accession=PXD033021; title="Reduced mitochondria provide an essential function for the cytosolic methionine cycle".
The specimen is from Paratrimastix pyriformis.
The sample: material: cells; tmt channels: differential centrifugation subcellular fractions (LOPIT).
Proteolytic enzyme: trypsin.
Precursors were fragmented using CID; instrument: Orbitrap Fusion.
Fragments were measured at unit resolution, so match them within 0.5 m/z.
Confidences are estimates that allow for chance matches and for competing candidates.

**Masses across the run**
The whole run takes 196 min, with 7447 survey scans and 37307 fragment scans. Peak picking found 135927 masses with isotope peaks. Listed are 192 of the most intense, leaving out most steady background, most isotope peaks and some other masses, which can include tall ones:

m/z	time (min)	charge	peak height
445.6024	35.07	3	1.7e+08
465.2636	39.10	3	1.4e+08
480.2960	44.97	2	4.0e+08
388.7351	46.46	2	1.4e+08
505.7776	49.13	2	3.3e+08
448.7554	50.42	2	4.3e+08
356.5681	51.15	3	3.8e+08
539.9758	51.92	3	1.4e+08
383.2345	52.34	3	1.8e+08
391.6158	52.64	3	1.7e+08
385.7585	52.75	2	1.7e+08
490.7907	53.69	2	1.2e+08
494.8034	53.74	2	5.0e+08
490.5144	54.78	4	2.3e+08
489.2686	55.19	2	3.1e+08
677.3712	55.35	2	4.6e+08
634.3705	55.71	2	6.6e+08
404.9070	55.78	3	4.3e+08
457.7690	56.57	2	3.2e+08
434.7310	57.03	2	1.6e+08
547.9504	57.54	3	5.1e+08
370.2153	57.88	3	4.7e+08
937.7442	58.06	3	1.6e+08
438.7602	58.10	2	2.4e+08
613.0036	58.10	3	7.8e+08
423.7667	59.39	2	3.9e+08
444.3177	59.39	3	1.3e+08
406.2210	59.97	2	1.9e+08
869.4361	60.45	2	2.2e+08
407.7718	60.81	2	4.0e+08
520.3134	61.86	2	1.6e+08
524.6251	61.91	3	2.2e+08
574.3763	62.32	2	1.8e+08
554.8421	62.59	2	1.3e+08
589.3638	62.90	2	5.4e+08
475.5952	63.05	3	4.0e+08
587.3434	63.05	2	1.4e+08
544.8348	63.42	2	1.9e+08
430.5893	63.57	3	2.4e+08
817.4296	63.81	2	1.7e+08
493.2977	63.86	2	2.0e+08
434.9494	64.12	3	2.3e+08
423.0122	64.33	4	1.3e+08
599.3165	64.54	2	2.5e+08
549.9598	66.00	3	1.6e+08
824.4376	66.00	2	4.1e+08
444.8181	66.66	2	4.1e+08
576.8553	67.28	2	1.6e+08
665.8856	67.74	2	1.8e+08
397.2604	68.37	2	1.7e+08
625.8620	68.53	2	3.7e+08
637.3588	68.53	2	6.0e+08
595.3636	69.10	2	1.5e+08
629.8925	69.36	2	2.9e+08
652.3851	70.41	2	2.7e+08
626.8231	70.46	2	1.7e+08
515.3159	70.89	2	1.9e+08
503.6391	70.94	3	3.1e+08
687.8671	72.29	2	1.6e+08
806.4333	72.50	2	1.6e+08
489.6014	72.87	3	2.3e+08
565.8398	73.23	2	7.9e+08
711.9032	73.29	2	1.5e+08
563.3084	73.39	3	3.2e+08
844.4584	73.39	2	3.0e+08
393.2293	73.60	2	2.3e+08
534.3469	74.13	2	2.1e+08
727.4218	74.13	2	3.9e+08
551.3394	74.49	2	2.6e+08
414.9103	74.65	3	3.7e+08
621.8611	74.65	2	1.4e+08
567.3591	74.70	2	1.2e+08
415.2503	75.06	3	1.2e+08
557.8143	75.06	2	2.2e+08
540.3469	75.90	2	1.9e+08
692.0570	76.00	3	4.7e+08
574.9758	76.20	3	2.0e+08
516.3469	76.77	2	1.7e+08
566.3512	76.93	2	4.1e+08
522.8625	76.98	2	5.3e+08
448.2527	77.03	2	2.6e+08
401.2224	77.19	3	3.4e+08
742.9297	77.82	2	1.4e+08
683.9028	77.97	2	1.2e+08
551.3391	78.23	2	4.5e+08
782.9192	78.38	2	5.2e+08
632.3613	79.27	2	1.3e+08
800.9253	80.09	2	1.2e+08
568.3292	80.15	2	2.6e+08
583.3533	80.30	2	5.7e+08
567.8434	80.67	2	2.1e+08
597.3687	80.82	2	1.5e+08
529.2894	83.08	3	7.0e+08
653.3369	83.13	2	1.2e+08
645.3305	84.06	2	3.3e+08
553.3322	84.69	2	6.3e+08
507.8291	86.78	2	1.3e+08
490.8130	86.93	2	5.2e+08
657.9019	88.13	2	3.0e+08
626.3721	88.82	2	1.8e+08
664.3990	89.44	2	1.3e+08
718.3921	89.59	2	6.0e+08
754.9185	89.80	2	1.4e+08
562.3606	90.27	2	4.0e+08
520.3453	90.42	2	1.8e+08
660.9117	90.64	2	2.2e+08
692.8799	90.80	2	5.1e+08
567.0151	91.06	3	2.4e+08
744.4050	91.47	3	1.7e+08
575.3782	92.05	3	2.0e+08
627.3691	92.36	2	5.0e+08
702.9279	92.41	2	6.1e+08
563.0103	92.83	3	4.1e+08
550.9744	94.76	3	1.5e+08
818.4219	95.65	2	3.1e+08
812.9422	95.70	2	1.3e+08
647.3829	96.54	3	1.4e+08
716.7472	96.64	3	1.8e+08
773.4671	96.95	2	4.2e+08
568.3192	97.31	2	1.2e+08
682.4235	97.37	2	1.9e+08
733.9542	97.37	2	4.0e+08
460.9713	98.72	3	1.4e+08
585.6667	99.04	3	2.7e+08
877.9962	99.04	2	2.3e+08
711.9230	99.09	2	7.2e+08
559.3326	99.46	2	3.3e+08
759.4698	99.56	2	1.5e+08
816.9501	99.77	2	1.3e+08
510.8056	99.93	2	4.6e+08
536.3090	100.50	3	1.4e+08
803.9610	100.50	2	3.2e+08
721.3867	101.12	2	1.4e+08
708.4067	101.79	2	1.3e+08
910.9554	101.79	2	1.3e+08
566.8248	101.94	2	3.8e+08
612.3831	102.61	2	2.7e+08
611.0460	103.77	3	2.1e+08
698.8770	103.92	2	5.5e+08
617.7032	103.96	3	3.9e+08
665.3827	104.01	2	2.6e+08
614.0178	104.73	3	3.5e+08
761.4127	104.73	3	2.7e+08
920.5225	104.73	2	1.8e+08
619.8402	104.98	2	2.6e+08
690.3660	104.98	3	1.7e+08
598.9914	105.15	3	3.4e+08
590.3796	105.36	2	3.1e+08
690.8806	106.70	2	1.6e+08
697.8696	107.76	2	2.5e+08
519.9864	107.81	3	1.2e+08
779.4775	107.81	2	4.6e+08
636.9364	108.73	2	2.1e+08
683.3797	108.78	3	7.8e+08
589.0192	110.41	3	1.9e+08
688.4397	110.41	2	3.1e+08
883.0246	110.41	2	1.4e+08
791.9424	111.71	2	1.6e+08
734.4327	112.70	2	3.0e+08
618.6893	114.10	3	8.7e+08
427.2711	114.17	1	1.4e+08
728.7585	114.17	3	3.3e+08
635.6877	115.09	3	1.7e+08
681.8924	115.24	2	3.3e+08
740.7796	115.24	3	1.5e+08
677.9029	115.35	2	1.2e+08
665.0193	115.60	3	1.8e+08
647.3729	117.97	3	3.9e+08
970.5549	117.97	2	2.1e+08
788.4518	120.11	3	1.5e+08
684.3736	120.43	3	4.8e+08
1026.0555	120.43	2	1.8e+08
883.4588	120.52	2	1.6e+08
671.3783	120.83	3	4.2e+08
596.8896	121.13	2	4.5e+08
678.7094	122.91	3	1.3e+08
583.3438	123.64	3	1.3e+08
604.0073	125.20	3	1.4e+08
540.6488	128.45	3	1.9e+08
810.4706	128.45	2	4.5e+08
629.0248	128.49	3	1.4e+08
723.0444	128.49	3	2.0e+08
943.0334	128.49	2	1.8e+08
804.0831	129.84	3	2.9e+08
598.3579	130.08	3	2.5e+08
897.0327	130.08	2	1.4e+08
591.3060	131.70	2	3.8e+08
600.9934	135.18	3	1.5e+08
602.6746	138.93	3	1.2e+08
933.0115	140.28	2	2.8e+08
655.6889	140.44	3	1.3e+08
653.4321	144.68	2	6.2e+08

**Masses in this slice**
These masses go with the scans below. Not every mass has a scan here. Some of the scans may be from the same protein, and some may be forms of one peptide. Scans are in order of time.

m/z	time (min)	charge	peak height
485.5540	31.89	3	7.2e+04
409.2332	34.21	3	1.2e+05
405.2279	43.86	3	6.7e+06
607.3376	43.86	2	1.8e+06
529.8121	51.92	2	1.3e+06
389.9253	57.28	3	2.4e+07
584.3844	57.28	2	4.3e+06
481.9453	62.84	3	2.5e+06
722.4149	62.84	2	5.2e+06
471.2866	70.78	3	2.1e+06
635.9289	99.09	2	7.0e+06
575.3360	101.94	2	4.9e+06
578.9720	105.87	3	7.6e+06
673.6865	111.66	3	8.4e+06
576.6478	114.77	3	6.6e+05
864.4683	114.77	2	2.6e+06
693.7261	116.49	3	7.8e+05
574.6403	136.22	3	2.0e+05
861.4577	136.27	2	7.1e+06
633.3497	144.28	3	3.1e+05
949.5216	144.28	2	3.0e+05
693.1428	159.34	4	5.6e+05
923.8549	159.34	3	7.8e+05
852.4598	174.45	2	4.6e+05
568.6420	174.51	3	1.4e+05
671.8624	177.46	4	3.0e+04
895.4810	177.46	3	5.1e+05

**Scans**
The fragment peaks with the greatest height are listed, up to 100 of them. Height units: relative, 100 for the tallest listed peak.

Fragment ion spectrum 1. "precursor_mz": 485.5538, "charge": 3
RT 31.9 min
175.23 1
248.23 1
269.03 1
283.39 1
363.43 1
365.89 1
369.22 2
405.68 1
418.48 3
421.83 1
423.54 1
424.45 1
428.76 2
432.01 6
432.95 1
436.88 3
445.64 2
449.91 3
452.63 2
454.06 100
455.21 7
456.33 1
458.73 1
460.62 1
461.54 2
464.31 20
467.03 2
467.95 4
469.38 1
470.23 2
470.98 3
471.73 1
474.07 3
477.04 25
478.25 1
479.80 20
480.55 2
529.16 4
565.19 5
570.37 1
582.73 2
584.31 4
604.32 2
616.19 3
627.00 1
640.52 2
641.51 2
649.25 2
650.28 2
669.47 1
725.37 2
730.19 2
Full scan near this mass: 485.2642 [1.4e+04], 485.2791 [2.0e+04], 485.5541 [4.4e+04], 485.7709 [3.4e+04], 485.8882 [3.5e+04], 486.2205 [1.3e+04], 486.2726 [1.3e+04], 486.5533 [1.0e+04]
Ions assigned:
y3: 369.22
y4: 529.16
y5: 616.19
y6: 730.19
b3: 565.19
parent-H2O+++: 479.80
Matches:
#1 [TMT6plex]-STFC[Carbamidomethyl]NSC[Carbamidomethyl]GHR 90%
Protein: Highly reducing polyketide synthase sdnO (PAPYR_8743, A0ABQ8UFG9)

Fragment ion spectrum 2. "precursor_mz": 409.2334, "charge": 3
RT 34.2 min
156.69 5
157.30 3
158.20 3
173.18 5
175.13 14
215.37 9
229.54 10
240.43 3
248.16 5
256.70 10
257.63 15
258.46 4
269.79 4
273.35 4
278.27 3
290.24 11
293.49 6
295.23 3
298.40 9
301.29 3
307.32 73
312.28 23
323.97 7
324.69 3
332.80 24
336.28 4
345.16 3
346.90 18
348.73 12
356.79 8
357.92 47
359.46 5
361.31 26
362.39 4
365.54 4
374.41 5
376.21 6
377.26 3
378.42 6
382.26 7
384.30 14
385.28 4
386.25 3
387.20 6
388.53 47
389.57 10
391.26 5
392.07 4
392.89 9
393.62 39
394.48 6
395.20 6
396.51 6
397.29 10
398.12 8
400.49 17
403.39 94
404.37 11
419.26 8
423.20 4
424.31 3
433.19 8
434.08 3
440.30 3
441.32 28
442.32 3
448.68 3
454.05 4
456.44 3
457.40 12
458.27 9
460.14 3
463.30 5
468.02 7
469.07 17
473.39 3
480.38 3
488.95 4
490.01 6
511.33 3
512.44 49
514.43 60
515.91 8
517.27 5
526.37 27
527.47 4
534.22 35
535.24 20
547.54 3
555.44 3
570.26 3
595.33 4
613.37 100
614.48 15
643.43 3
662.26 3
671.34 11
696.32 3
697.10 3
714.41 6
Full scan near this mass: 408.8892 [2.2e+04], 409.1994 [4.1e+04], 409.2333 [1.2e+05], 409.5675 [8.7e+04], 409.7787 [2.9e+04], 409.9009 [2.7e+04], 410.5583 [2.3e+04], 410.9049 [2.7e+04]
Ions assigned:
y1: 175.13
y2: 312.28
y3: 441.32
y4: 512.44
y4++: 256.70
y5: 613.37
y6++: 356.79
b2: 457.40
b3: 514.43
b5++: 357.92
b6++: 393.62
b8++: 526.37
b6-H2O++: 384.30
b4-H2O++ or y5-H2O++: 298.40
y5++ or b4++: 307.32
parent-H2O+++: 403.39
y3 13C: 442.32
y5 13C: 614.48
Matches:
#1 [TMT6plex]-QVGVTAEHR 99%
Protein: Highly reducing polyketide synthase sdnO (PAPYR_8743, A0ABQ8UFG9)

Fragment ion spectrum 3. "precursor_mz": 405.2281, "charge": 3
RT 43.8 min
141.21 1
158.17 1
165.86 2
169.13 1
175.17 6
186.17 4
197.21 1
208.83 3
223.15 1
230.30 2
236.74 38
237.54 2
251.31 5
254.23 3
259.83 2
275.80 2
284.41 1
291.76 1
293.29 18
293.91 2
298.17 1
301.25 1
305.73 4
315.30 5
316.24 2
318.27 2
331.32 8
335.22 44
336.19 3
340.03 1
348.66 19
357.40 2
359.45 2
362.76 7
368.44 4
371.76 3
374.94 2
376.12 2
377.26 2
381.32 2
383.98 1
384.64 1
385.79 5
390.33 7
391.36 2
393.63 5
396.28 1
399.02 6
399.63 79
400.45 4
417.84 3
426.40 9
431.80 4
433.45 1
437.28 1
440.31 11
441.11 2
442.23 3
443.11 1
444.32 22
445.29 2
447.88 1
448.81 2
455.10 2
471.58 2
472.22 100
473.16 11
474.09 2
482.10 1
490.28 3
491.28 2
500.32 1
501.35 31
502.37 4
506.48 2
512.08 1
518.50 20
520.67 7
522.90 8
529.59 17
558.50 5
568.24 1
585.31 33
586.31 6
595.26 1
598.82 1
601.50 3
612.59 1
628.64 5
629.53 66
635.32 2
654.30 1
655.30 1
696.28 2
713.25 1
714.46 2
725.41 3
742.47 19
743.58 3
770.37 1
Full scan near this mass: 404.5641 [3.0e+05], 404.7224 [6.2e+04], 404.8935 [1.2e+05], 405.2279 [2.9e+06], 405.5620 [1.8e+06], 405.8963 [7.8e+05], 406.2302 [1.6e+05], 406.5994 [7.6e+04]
Ions assigned:
y1: 175.17
y2: 335.22
y3: 472.22
y3++: 236.74
y4: 585.31
y4++: 293.29
y6++: 385.79
y7++: 442.23
b1: 331.32
b2: 444.32
b3: 501.35
b4: 629.53
b5: 742.47
b5++: 371.76
b6++: 440.31
b2-H2O: 426.40
y5-NH3++ or y5-H2O++: 348.66
parent-H2O+++: 399.63
b2 13C: 445.29
y3 13C: 473.16
b3 13C: 502.37
y4 13C: 586.31
b5 13C: 743.58
Matches:
#1 [TMT6plex]-TLGQLHC[Carbamidomethyl]R 99%
Protein: Highly reducing polyketide synthase sdnO (PAPYR_8743, A0ABQ8UFG9)

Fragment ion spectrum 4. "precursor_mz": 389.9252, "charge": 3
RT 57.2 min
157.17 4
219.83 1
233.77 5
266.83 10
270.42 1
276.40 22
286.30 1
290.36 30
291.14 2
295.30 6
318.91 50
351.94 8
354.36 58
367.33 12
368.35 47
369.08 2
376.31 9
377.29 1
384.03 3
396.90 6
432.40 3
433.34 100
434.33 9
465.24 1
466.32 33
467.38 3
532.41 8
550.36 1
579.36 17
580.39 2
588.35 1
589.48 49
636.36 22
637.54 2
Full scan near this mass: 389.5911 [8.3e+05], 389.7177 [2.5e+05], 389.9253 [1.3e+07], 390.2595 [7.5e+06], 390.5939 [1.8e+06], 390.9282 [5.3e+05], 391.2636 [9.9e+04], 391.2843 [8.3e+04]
Ions assigned:
y1: 376.31
y2: 433.34
y3: 532.41
y3++: 266.83
y4: 589.48
y4++: 295.30
y5++: 351.94
b1: 367.33
b2: 466.32
b2++: 233.77
b3: 579.36
b3++: 290.36
b4: 636.36
b4++: 318.91
b5++: 368.35
b6++: 396.90
parent-H2O+++: 384.03
y1 13C: 377.29
y2 13C: 434.33
b2 13C: 467.38
b3 13C: 580.39
b4 13C: 637.54
Matches:
#1 [TMT6plex]-HVLGVGK[TMT6plex] 99%
Protein: Transmembrane protein 56 (PAPYR_2853, A0ABQ8UP87)

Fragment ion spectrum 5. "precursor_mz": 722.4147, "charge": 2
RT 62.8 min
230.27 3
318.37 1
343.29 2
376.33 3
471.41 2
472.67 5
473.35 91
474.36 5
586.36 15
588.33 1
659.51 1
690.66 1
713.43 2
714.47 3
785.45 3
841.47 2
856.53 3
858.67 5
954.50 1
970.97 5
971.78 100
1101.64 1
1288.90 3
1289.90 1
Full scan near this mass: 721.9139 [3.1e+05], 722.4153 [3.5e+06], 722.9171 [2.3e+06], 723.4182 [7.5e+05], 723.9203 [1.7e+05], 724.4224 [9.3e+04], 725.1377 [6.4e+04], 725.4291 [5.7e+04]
Ions assigned:
y1: 376.33
y2: 473.35
y3: 588.33
y6: 858.67
y8: 1101.64
b1: 343.29
b2: 471.41
b3: 586.36
b4: 714.47
b5: 785.45
b6: 856.53
b7: 971.78
y5-NH3: 713.43
y6-NH3: 841.47
b7-NH3: 954.50
y2 13C: 474.36
Matches:
#1 [TMT6plex]-LQDQAADPK[TMT6plex] 99%
Protein: Highly reducing polyketide synthase sdnO (PAPYR_8743, A0ABQ8UFG9)

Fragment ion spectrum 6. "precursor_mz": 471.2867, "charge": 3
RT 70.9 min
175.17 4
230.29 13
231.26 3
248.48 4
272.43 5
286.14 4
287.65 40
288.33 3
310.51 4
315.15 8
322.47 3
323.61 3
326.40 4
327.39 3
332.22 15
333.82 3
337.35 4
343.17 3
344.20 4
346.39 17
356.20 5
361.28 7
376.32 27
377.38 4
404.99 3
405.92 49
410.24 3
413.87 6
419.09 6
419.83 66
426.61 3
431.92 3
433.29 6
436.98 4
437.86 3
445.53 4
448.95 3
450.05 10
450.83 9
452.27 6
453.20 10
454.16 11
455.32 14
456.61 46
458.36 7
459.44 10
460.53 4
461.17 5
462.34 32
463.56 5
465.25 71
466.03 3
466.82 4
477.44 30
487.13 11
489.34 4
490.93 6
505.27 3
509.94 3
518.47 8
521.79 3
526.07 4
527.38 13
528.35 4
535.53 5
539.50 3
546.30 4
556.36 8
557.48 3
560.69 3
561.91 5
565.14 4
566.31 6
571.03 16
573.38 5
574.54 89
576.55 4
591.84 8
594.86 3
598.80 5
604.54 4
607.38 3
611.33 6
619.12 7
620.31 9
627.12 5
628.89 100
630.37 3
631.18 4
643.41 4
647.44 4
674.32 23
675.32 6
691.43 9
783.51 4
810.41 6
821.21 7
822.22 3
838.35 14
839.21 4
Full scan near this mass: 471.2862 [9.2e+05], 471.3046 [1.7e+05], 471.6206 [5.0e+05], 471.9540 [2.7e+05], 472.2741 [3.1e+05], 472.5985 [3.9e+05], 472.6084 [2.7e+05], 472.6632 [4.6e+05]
Ions assigned:
y1: 376.32
y2: 477.44
y3: 574.54
y3++: 287.65
b4: 691.43
b4++: 346.39
b5: 838.35
b5++: 419.83
y3-H2O: 556.36
b3-NH3: 527.38
b6-H2O++ or y2-H2O: 459.44
parent-H2O+++: 465.25
y1 13C: 377.38
b3-NH3 13C: 528.35
b5 13C: 839.21
Matches:
#1 [TMT6plex]-RGTFFPTK[TMT6plex] 95%
Protein: Highly reducing polyketide synthase sdnO (PAPYR_8743, A0ABQ8UFG9)

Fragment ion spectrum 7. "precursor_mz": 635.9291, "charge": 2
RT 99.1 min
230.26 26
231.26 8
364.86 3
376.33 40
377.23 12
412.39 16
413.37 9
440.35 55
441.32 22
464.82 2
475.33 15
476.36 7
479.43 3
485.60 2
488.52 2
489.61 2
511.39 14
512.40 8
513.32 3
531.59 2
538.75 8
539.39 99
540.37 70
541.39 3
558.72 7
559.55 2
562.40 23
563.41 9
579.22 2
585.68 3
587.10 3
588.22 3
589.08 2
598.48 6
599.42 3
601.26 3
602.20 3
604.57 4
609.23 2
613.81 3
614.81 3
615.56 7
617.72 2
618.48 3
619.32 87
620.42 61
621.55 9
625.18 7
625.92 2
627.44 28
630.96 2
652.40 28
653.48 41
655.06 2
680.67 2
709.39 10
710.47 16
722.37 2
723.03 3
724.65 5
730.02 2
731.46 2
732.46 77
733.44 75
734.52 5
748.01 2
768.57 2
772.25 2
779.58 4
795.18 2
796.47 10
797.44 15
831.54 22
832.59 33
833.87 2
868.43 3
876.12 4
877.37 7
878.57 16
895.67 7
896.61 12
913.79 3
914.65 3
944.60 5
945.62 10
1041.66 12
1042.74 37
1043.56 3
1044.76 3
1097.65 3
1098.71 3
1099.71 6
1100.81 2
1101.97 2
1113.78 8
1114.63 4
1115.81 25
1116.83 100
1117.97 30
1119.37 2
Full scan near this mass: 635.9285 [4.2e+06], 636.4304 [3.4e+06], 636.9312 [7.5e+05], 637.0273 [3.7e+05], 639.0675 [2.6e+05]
Ions assigned:
y1: 376.33
y2: 475.33
y3: 562.40
y4: 619.32
y5: 732.46
y6: 831.54
y7: 944.60
b2: 440.35
b3: 539.39
b4: 652.40
b5: 709.39
b6: 796.47
b7: 895.67
a2: 412.39
a3: 511.39
y1 13C: 377.23
b2 13C: 441.32
y3 13C: 563.41
Matches:
#1 [TMT6plex]-PLVIGSVK[TMT6plex] 99%
Protein: Highly reducing polyketide synthase sdnO (PAPYR_8743, A0ABQ8UFG9)

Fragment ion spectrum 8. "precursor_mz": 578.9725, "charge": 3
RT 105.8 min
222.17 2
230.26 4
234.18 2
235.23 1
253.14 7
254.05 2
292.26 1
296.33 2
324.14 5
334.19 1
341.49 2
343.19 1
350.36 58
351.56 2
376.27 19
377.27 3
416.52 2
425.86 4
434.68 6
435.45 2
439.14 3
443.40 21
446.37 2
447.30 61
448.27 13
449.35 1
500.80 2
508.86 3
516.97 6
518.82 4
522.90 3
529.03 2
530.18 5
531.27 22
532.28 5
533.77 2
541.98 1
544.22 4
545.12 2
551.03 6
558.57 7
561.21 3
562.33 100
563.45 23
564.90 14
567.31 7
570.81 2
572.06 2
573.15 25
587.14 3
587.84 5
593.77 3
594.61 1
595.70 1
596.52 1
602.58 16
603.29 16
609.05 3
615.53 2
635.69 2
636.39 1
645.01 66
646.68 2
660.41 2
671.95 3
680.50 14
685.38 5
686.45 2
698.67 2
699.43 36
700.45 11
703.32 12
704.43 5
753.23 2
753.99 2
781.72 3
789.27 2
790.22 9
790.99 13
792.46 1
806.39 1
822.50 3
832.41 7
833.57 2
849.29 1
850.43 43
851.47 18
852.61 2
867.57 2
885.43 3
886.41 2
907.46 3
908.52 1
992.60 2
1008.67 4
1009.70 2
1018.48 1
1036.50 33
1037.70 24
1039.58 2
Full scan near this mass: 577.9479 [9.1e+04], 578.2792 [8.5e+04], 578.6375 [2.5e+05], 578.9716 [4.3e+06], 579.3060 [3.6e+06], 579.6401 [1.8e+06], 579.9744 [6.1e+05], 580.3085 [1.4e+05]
Ions assigned:
y1: 376.27
y2: 447.30
y3: 562.33
y4: 699.43
y4++: 350.36
y5: 885.43
y5++: 443.40
y6++: 516.97
y7++: 567.31
y8++: 603.29
y9++: 660.41
b2: 531.27
b4: 703.32
b5: 850.43
b5++: 425.86
b6: 1036.50
b6++: 518.82
b8++: 645.01
b9++: 680.50
b4-H2O: 685.38
b5-H2O: 832.41
parent-H2O+++: 573.15
y1 13C: 377.27
y2 13C: 448.27
b2 13C: 532.28
y3 13C: 563.45
b4-H2O 13C: 686.45
y4 13C: 700.45
b4 13C: 704.43
b5-H2O 13C: 833.57
b5 13C: 851.47
y5 13C: 886.41
b6 13C: 1037.70
Matches:
#1 [TMT6plex]-WDATFWHDAK[TMT6plex] 99%
Protein: Highly reducing polyketide synthase sdnO (PAPYR_8743, A0ABQ8UFG9)

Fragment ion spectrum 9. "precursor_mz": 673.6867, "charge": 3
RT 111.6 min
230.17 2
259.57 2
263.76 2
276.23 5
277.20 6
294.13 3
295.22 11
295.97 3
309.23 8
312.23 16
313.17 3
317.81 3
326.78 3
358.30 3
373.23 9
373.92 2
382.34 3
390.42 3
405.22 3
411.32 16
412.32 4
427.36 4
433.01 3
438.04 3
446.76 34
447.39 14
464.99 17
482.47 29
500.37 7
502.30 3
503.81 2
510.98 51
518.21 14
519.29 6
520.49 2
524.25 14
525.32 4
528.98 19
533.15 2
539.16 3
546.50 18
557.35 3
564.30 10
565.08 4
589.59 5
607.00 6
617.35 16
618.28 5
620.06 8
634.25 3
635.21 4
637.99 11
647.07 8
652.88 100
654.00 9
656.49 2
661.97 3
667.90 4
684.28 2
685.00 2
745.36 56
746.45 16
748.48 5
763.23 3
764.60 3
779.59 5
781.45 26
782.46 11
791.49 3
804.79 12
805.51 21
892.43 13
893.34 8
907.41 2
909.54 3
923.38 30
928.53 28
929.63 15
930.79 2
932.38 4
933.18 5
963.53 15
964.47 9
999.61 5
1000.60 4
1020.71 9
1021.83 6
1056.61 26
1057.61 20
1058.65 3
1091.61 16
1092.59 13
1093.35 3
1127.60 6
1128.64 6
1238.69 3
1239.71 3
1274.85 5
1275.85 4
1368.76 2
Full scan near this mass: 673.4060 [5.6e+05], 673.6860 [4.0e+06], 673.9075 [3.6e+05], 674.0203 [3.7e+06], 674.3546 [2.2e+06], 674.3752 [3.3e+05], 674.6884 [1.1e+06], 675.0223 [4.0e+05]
Ions assigned:
y2: 312.23
y3: 411.32
y4: 524.25
y6: 781.45
y7: 928.53
y7++: 464.99
y8: 999.61
y9: 1056.61
y9++: 528.98
y10: 1127.60
y10++: 564.30
y11++: 637.99
b1: 358.30
b2: 518.21
b3: 617.35
b3++: 309.23
b4: 745.36
b4++: 373.23
b5: 892.43
b5++: 446.76
b6: 963.53
b6++: 482.47
b7++: 510.98
b8: 1091.61
b8++: 546.50
b9: 1238.69
b9++: 620.06
b11++: 748.48
b12++: 804.79
b14++: 923.38
y2-NH3: 295.22
y3 13C: 412.32
b2 13C: 519.29
y4 13C: 525.32
b3 13C: 618.28
b4 13C: 746.45
y6 13C: 782.46
b5 13C: 893.34
y7 13C: 929.63
b6 13C: 964.47
y8 13C: 1000.60
y9 13C: 1057.61
b8 13C: 1092.59
Matches:
#1 [TMT6plex]-QC[Carbamidomethyl]VQFAGAFEQLVHR 99%
Protein: Highly reducing polyketide synthase sdnO (PAPYR_8743, A0ABQ8UFG9)

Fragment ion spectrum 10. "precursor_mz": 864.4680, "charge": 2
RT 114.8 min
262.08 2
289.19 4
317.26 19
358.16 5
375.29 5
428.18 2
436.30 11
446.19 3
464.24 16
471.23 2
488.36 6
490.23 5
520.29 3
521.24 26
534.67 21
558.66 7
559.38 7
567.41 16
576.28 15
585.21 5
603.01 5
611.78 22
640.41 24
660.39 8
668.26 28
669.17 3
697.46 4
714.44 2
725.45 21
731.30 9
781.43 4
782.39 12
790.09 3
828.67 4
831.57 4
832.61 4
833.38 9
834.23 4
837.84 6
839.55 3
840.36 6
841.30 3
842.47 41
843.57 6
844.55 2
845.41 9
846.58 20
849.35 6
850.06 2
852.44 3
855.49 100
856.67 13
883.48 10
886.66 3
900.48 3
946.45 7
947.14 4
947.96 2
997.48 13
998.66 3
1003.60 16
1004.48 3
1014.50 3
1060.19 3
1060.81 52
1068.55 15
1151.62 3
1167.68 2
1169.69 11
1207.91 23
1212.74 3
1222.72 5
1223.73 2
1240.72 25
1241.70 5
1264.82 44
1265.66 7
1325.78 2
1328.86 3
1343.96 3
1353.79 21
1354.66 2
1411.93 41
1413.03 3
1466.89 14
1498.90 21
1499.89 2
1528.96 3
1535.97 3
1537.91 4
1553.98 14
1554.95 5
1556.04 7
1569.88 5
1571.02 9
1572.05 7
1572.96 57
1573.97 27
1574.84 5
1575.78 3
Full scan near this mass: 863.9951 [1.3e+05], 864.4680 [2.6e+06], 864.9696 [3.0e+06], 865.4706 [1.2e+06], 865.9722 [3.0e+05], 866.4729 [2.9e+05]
Ions assigned:
y2: 262.08
y3: 375.29
y4: 488.36
y5: 559.38
y6: 660.39
y7: 731.30
y8: 845.41
y10: 1003.60
y11: 1060.81
y12: 1207.91
y13: 1264.82
y14: 1411.93
b1: 317.26
b2: 464.24
b3: 521.24
b4: 668.26
b5: 725.45
b6: 782.39
b7: 883.48
b8: 997.48
b9: 1068.55
b10: 1169.69
b11: 1240.72
b12: 1353.79
b13: 1466.89
b14: 1553.98
y7-NH3: 714.44
b2-H2O: 446.19
b10-H2O: 1151.62
b11-H2O: 1222.72
b14-H2O: 1535.97
a1: 289.19
a2: 436.30
a4: 640.41
a11: 1212.74
a12: 1325.78
parent-H2O++: 855.49
b4 13C: 669.17
b8 13C: 998.66
y10 13C: 1004.48
b11 13C: 1241.70
y13 13C: 1265.66
b12 13C: 1354.66
y14 13C: 1413.03
b14 13C: 1554.95
Matches:
#1 [TMT6plex]-SFGFGGTNATAILSR 99%
Protein: Highly reducing polyketide synthase sdnO (PAPYR_8743, A0ABQ8UFG9)

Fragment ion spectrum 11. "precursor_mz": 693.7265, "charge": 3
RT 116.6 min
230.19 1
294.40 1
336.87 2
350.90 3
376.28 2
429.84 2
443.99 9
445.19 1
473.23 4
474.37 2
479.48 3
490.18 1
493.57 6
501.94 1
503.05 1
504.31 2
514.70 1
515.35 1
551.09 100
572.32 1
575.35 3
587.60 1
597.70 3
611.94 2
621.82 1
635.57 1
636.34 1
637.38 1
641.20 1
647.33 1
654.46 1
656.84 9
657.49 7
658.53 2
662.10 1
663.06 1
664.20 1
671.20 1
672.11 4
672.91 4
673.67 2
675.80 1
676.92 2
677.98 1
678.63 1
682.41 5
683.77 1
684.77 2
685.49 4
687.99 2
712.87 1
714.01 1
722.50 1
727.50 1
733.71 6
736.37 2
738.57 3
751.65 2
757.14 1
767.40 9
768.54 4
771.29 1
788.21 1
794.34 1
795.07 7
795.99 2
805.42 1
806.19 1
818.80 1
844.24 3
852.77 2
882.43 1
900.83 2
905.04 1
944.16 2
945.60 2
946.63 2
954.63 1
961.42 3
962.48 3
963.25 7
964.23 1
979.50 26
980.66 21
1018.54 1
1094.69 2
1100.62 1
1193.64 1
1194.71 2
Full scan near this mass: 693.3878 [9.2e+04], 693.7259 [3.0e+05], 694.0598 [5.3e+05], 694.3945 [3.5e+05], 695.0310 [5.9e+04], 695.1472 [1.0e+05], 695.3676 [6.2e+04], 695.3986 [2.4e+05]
Ions assigned:
y7: 767.40
y9: 979.50
y10: 1094.69
b2++: 350.90
b3++: 443.99
b4++: 493.57
b5++: 551.09
b7++: 656.84
y9-NH3: 962.48
parent-H2O+++: 687.99
y7 13C: 768.54
Matches:
#1 [TMT6plex]-K[TMT6plex]LWVDPDASFSLSR 99%
Protein: Highly reducing polyketide synthase sdnO (PAPYR_8743, A0ABQ8UFG9)

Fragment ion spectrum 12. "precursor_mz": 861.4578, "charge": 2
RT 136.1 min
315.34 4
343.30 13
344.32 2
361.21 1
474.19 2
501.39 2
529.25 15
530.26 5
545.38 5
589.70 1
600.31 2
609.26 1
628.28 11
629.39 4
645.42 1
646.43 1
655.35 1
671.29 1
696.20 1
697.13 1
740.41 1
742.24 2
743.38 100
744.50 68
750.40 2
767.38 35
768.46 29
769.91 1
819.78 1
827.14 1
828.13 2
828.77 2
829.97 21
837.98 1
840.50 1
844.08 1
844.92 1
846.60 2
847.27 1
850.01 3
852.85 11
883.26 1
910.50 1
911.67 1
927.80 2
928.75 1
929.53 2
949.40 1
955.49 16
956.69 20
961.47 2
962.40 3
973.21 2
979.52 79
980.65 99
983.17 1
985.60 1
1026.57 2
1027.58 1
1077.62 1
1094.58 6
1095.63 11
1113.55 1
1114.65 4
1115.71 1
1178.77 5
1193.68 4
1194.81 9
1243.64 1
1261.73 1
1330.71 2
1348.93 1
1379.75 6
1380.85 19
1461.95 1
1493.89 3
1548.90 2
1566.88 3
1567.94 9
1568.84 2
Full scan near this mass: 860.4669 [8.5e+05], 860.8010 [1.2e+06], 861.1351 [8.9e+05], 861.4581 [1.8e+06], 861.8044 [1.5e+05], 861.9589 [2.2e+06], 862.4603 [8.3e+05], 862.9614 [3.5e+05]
Against scan 11, this peptide measures about 357.26 Da lighter. Shared peaks include scan 11's y7, y9 and y10.
Ions assigned:
y7: 767.38
y9: 979.52
y10: 1094.58
y11: 1193.68
y12: 1379.75
b1: 343.30
b2: 529.25
b3: 628.28
b4: 743.38
b6: 955.49
b7: 1026.57
y9-H2O: 961.47
y9-NH3: 962.40
b8-H2O: 1095.63
a1: 315.34
b2 13C: 530.26
b3 13C: 629.39
b7 13C: 1027.58
Matches:
#1 [TMT6plex]-LWVDPDASFSLSR 99%
Protein: Highly reducing polyketide synthase sdnO (PAPYR_8743, A0ABQ8UFG9)

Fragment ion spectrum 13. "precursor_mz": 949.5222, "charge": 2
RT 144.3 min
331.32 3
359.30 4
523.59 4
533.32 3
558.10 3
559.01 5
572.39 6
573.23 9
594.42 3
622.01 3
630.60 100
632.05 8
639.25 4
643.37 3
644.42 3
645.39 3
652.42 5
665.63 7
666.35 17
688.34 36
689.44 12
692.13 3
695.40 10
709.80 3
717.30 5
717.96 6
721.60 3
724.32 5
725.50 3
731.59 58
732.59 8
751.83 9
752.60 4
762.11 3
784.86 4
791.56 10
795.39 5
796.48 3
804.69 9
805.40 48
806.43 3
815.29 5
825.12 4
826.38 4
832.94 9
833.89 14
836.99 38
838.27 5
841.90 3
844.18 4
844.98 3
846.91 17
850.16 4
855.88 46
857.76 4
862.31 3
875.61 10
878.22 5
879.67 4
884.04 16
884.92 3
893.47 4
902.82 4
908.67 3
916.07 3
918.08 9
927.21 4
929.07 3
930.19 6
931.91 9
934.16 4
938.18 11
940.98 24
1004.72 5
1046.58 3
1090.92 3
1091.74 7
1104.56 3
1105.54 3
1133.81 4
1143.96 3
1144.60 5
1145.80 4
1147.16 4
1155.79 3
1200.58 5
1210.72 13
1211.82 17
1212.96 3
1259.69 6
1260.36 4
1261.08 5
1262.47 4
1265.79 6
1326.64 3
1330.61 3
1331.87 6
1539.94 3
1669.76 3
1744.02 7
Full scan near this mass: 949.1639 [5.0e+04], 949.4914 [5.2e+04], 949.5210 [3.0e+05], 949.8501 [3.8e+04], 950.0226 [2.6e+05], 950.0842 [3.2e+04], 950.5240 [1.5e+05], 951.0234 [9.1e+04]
Ions assigned:
y6: 639.25
y9: 1210.72
y12: 1539.94
b1: 359.30
b3: 573.23
b4: 688.34
b6: 1144.60
b7: 1259.69
b7++: 630.60
b8: 1330.61
b8++: 666.35
b9++: 731.59
b10++: 805.40
b11++: 855.88
b12++: 884.04
a1: 331.32
b4 13C: 689.44
Matches:
#1 [TMT6plex]-ETIDK[TMT6plex]VDAMFTGL 99%
Protein: Highly reducing polyketide synthase sdnO (PAPYR_8743, A0ABQ8UFG9)

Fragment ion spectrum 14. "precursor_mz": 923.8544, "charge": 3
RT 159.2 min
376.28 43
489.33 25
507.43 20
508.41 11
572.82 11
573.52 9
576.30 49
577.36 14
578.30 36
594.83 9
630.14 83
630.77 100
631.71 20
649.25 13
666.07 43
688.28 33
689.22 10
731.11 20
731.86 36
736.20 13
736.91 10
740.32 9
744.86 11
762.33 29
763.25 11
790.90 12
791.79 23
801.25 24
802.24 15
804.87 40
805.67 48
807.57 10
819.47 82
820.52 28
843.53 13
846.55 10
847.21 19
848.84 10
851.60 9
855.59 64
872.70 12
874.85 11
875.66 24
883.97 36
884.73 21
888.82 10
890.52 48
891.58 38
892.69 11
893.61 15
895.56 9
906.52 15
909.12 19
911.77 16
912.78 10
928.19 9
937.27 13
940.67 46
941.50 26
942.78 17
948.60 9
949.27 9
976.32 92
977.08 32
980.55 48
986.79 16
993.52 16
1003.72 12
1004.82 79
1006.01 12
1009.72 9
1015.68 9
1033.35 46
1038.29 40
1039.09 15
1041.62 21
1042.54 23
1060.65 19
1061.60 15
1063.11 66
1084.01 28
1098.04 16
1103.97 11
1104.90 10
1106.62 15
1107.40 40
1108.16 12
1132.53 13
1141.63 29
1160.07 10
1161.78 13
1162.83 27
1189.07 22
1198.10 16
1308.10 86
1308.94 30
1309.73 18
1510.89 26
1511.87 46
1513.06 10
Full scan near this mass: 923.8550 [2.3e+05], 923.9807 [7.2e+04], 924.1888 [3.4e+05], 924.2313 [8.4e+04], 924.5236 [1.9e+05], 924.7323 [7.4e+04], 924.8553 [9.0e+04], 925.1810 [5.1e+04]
Compared with scan 13, the neutral mass is about 871.51 Da heavier. Shared peaks include that scan's b4, b8++, b9++, b11++ and b12++. Shifted by that mass: that scan's y6 to 1510.89 (y12 here).
Ions assigned:
y1: 376.28
y2: 489.33
y3: 576.30
y4: 762.33
y5: 819.47
y6: 890.52
y7: 1003.72
y8: 1060.65
y9: 1161.78
y12: 1510.89
y15++: 1041.62
b4: 688.28
b8++: 666.07
b9++: 731.86
b11++: 855.59
b12++: 883.97
b13++: 940.67
b14++: 976.32
b15++: 1004.82
b16++: 1098.04
b11-H2O++: 846.55
y3 13C: 577.36
b4 13C: 689.22
y4 13C: 763.25
y5 13C: 820.52
y8 13C: 1061.60
Matches:
#1 [TMT6plex]-ETIDK[TMT6plex]VDAMFTGLAGWSLK[TMT6plex] 99%
Protein: Highly reducing polyketide synthase sdnO (PAPYR_8743, A0ABQ8UFG9)

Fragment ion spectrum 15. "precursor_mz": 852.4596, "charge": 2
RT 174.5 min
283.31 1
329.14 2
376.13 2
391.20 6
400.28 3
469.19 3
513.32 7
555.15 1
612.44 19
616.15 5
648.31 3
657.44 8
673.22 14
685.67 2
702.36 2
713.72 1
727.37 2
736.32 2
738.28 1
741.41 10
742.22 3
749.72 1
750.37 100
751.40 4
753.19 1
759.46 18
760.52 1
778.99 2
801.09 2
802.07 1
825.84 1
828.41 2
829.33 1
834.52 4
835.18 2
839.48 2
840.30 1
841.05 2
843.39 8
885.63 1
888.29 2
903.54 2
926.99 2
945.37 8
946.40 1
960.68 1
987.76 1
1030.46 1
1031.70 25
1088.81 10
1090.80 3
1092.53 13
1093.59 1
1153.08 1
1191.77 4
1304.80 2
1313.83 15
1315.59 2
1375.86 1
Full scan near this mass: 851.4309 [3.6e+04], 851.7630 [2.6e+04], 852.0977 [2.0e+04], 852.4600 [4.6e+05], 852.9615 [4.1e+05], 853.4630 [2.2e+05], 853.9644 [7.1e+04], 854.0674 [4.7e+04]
Ions assigned:
y2: 391.20
y4: 616.15
y5: 673.22
y8: 945.37
y9: 1092.53
y10: 1191.77
y11: 1304.80
b2: 400.28
b3: 513.32
b4: 612.44
b5: 759.46
b7: 903.54
b8: 1031.70
b9: 1088.81
b11: 1313.83
b5-H2O: 741.41
b6-H2O: 828.41
parent-H2O++: 843.39
b5-H2O 13C: 742.22
b5 13C: 760.52
b6-H2O 13C: 829.33
y8 13C: 946.40
y9 13C: 1093.59
Matches:
#1 [TMT6plex]-VALVFSGQGPQWW 99%
Protein: Highly reducing polyketide synthase sdnO (PAPYR_8743, A0ABQ8UFG9)

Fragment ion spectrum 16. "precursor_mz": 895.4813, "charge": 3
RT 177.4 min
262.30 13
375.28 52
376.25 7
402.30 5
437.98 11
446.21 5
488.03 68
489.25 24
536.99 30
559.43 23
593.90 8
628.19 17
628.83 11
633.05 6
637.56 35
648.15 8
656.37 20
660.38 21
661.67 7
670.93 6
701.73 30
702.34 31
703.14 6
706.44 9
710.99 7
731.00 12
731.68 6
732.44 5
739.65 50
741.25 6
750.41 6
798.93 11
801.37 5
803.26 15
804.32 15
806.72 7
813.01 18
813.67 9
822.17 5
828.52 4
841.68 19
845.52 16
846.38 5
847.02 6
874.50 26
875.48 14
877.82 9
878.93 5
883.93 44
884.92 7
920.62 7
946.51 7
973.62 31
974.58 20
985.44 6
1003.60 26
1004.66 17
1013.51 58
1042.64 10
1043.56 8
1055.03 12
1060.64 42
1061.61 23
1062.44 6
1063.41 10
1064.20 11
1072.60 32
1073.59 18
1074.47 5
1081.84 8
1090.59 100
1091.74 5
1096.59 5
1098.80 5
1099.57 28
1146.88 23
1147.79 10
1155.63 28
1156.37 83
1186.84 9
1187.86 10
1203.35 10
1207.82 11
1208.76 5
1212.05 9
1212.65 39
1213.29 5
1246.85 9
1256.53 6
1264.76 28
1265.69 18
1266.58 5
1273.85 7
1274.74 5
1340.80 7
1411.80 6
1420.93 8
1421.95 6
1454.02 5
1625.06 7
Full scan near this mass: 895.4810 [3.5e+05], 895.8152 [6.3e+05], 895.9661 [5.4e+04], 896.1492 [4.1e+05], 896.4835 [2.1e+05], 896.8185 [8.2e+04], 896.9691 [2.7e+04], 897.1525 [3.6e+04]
Against scan 10, this peptide measures about 956.50 Da heavier. Shared peaks include that scan's y5, y6, y8, y10, y11, y12, y13 and y14. Shifted by that mass: scan 10's b1 to 1273.85 (b10 here), b2 to 1420.93 (b11 here).
Ions assigned:
y2: 262.30
y3: 375.28
y5: 559.43
y6: 660.38
y8: 845.52
y9: 946.51
y10: 1003.60
y11: 1060.64
y12: 1207.82
y13: 1264.76
y13++: 633.05
y14: 1411.80
y14++: 706.44
b2: 446.21
b4: 656.37
b6: 874.50
b6++: 437.98
b7: 973.62
b8: 1072.60
b8++: 536.99
b9: 1186.84
b10: 1273.85
b10++: 637.56
b11: 1420.93
b12++: 739.65
b13++: 813.01
b14++: 841.68
b16++: 920.62
b18++: 1013.51
b21++: 1155.63
b22++: 1212.05
y8-NH3: 828.52
y11-H2O: 1042.64
b21-H2O++: 1146.88
b22-H2O++: 1203.35
b23-H2O++: 1246.85
y3 13C: 376.25
y8 13C: 846.38
b6 13C: 875.48
b7 13C: 974.58
y10 13C: 1004.66
y11 13C: 1061.61
b8 13C: 1073.59
y12 13C: 1208.76
y13 13C: 1265.69
b10 13C: 1274.74
b11 13C: 1421.95
Matches:
#1 [TMT6plex]-TDPLFAVVNSFGFGGTNATAILSR 99%
Protein: Highly reducing polyketide synthase sdnO (PAPYR_8743, A0ABQ8UFG9)

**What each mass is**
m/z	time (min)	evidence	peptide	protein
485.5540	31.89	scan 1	[TMT6plex]-STFC[Carbamidomethyl]NSC[Carbamidomethyl]GHR	Highly reducing polyketide synthase sdnO (A0ABQ8UFG9)
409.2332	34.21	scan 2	[TMT6plex]-QVGVTAEHR	Highly reducing polyketide synthase sdnO (A0ABQ8UFG9)
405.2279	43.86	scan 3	[TMT6plex]-TLGQLHC[Carbamidomethyl]R	Highly reducing polyketide synthase sdnO (A0ABQ8UFG9)
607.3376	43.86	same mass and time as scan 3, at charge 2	[TMT6plex]-TLGQLHC[Carbamidomethyl]R	Highly reducing polyketide synthase sdnO (A0ABQ8UFG9)
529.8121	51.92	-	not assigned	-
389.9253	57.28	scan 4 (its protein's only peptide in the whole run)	[TMT6plex]-HVLGVGK[TMT6plex]	Transmembrane protein 56 (A0ABQ8UP87) (rests on one peptide)
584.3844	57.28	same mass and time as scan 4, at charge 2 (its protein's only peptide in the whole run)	[TMT6plex]-HVLGVGK[TMT6plex]	Transmembrane protein 56 (A0ABQ8UP87) (rests on one peptide)
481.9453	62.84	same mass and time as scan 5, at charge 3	[TMT6plex]-LQDQAADPK[TMT6plex]	Highly reducing polyketide synthase sdnO (A0ABQ8UFG9)
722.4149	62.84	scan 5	[TMT6plex]-LQDQAADPK[TMT6plex]	Highly reducing polyketide synthase sdnO (A0ABQ8UFG9)
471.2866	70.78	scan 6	[TMT6plex]-RGTFFPTK[TMT6plex]	Highly reducing polyketide synthase sdnO (A0ABQ8UFG9)
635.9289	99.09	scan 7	[TMT6plex]-PLVIGSVK[TMT6plex]	Highly reducing polyketide synthase sdnO (A0ABQ8UFG9)
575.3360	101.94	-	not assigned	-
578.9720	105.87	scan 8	[TMT6plex]-WDATFWHDAK[TMT6plex]	Highly reducing polyketide synthase sdnO (A0ABQ8UFG9)
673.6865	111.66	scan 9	[TMT6plex]-QC[Carbamidomethyl]VQFAGAFEQLVHR	Highly reducing polyketide synthase sdnO (A0ABQ8UFG9)
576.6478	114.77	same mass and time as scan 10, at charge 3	[TMT6plex]-SFGFGGTNATAILSR	Highly reducing polyketide synthase sdnO (A0ABQ8UFG9)
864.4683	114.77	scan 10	[TMT6plex]-SFGFGGTNATAILSR	Highly reducing polyketide synthase sdnO (A0ABQ8UFG9)
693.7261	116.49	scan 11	[TMT6plex]-K[TMT6plex]LWVDPDASFSLSR	Highly reducing polyketide synthase sdnO (A0ABQ8UFG9)
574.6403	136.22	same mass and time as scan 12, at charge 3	[TMT6plex]-LWVDPDASFSLSR	Highly reducing polyketide synthase sdnO (A0ABQ8UFG9)
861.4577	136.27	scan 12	[TMT6plex]-LWVDPDASFSLSR	Highly reducing polyketide synthase sdnO (A0ABQ8UFG9)
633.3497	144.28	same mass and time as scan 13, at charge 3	[TMT6plex]-ETIDK[TMT6plex]VDAMFTGL	Highly reducing polyketide synthase sdnO (A0ABQ8UFG9)
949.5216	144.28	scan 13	[TMT6plex]-ETIDK[TMT6plex]VDAMFTGL	Highly reducing polyketide synthase sdnO (A0ABQ8UFG9)
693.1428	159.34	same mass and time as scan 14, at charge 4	[TMT6plex]-ETIDK[TMT6plex]VDAMFTGLAGWSLK[TMT6plex]	Highly reducing polyketide synthase sdnO (A0ABQ8UFG9)
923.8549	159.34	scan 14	[TMT6plex]-ETIDK[TMT6plex]VDAMFTGLAGWSLK[TMT6plex]	Highly reducing polyketide synthase sdnO (A0ABQ8UFG9)
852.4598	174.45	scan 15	[TMT6plex]-VALVFSGQGPQWW	Highly reducing polyketide synthase sdnO (A0ABQ8UFG9)
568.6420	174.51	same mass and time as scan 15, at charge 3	[TMT6plex]-VALVFSGQGPQWW	Highly reducing polyketide synthase sdnO (A0ABQ8UFG9)
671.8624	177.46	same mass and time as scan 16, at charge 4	[TMT6plex]-TDPLFAVVNSFGFGGTNATAILSR	Highly reducing polyketide synthase sdnO (A0ABQ8UFG9)
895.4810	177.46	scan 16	[TMT6plex]-TDPLFAVVNSFGFGGTNATAILSR	Highly reducing polyketide synthase sdnO (A0ABQ8UFG9)

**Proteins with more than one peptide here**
- Scans 1, 2, 3, 5, 6, 7, 8, 9, 10, 11, 12, 13, 14, 15 and 16: 15 peptides of Highly reducing polyketide synthase sdnO (PAPYR_8743, A0ABQ8UFG9). These scans cover residues 89-98, 313-322, 386-393, 456-479, 601-613, 631-649, 727-735, 860-874, 954-961, 1188-1201, 1238-1245 and 1439-1447 of its 3497 residues.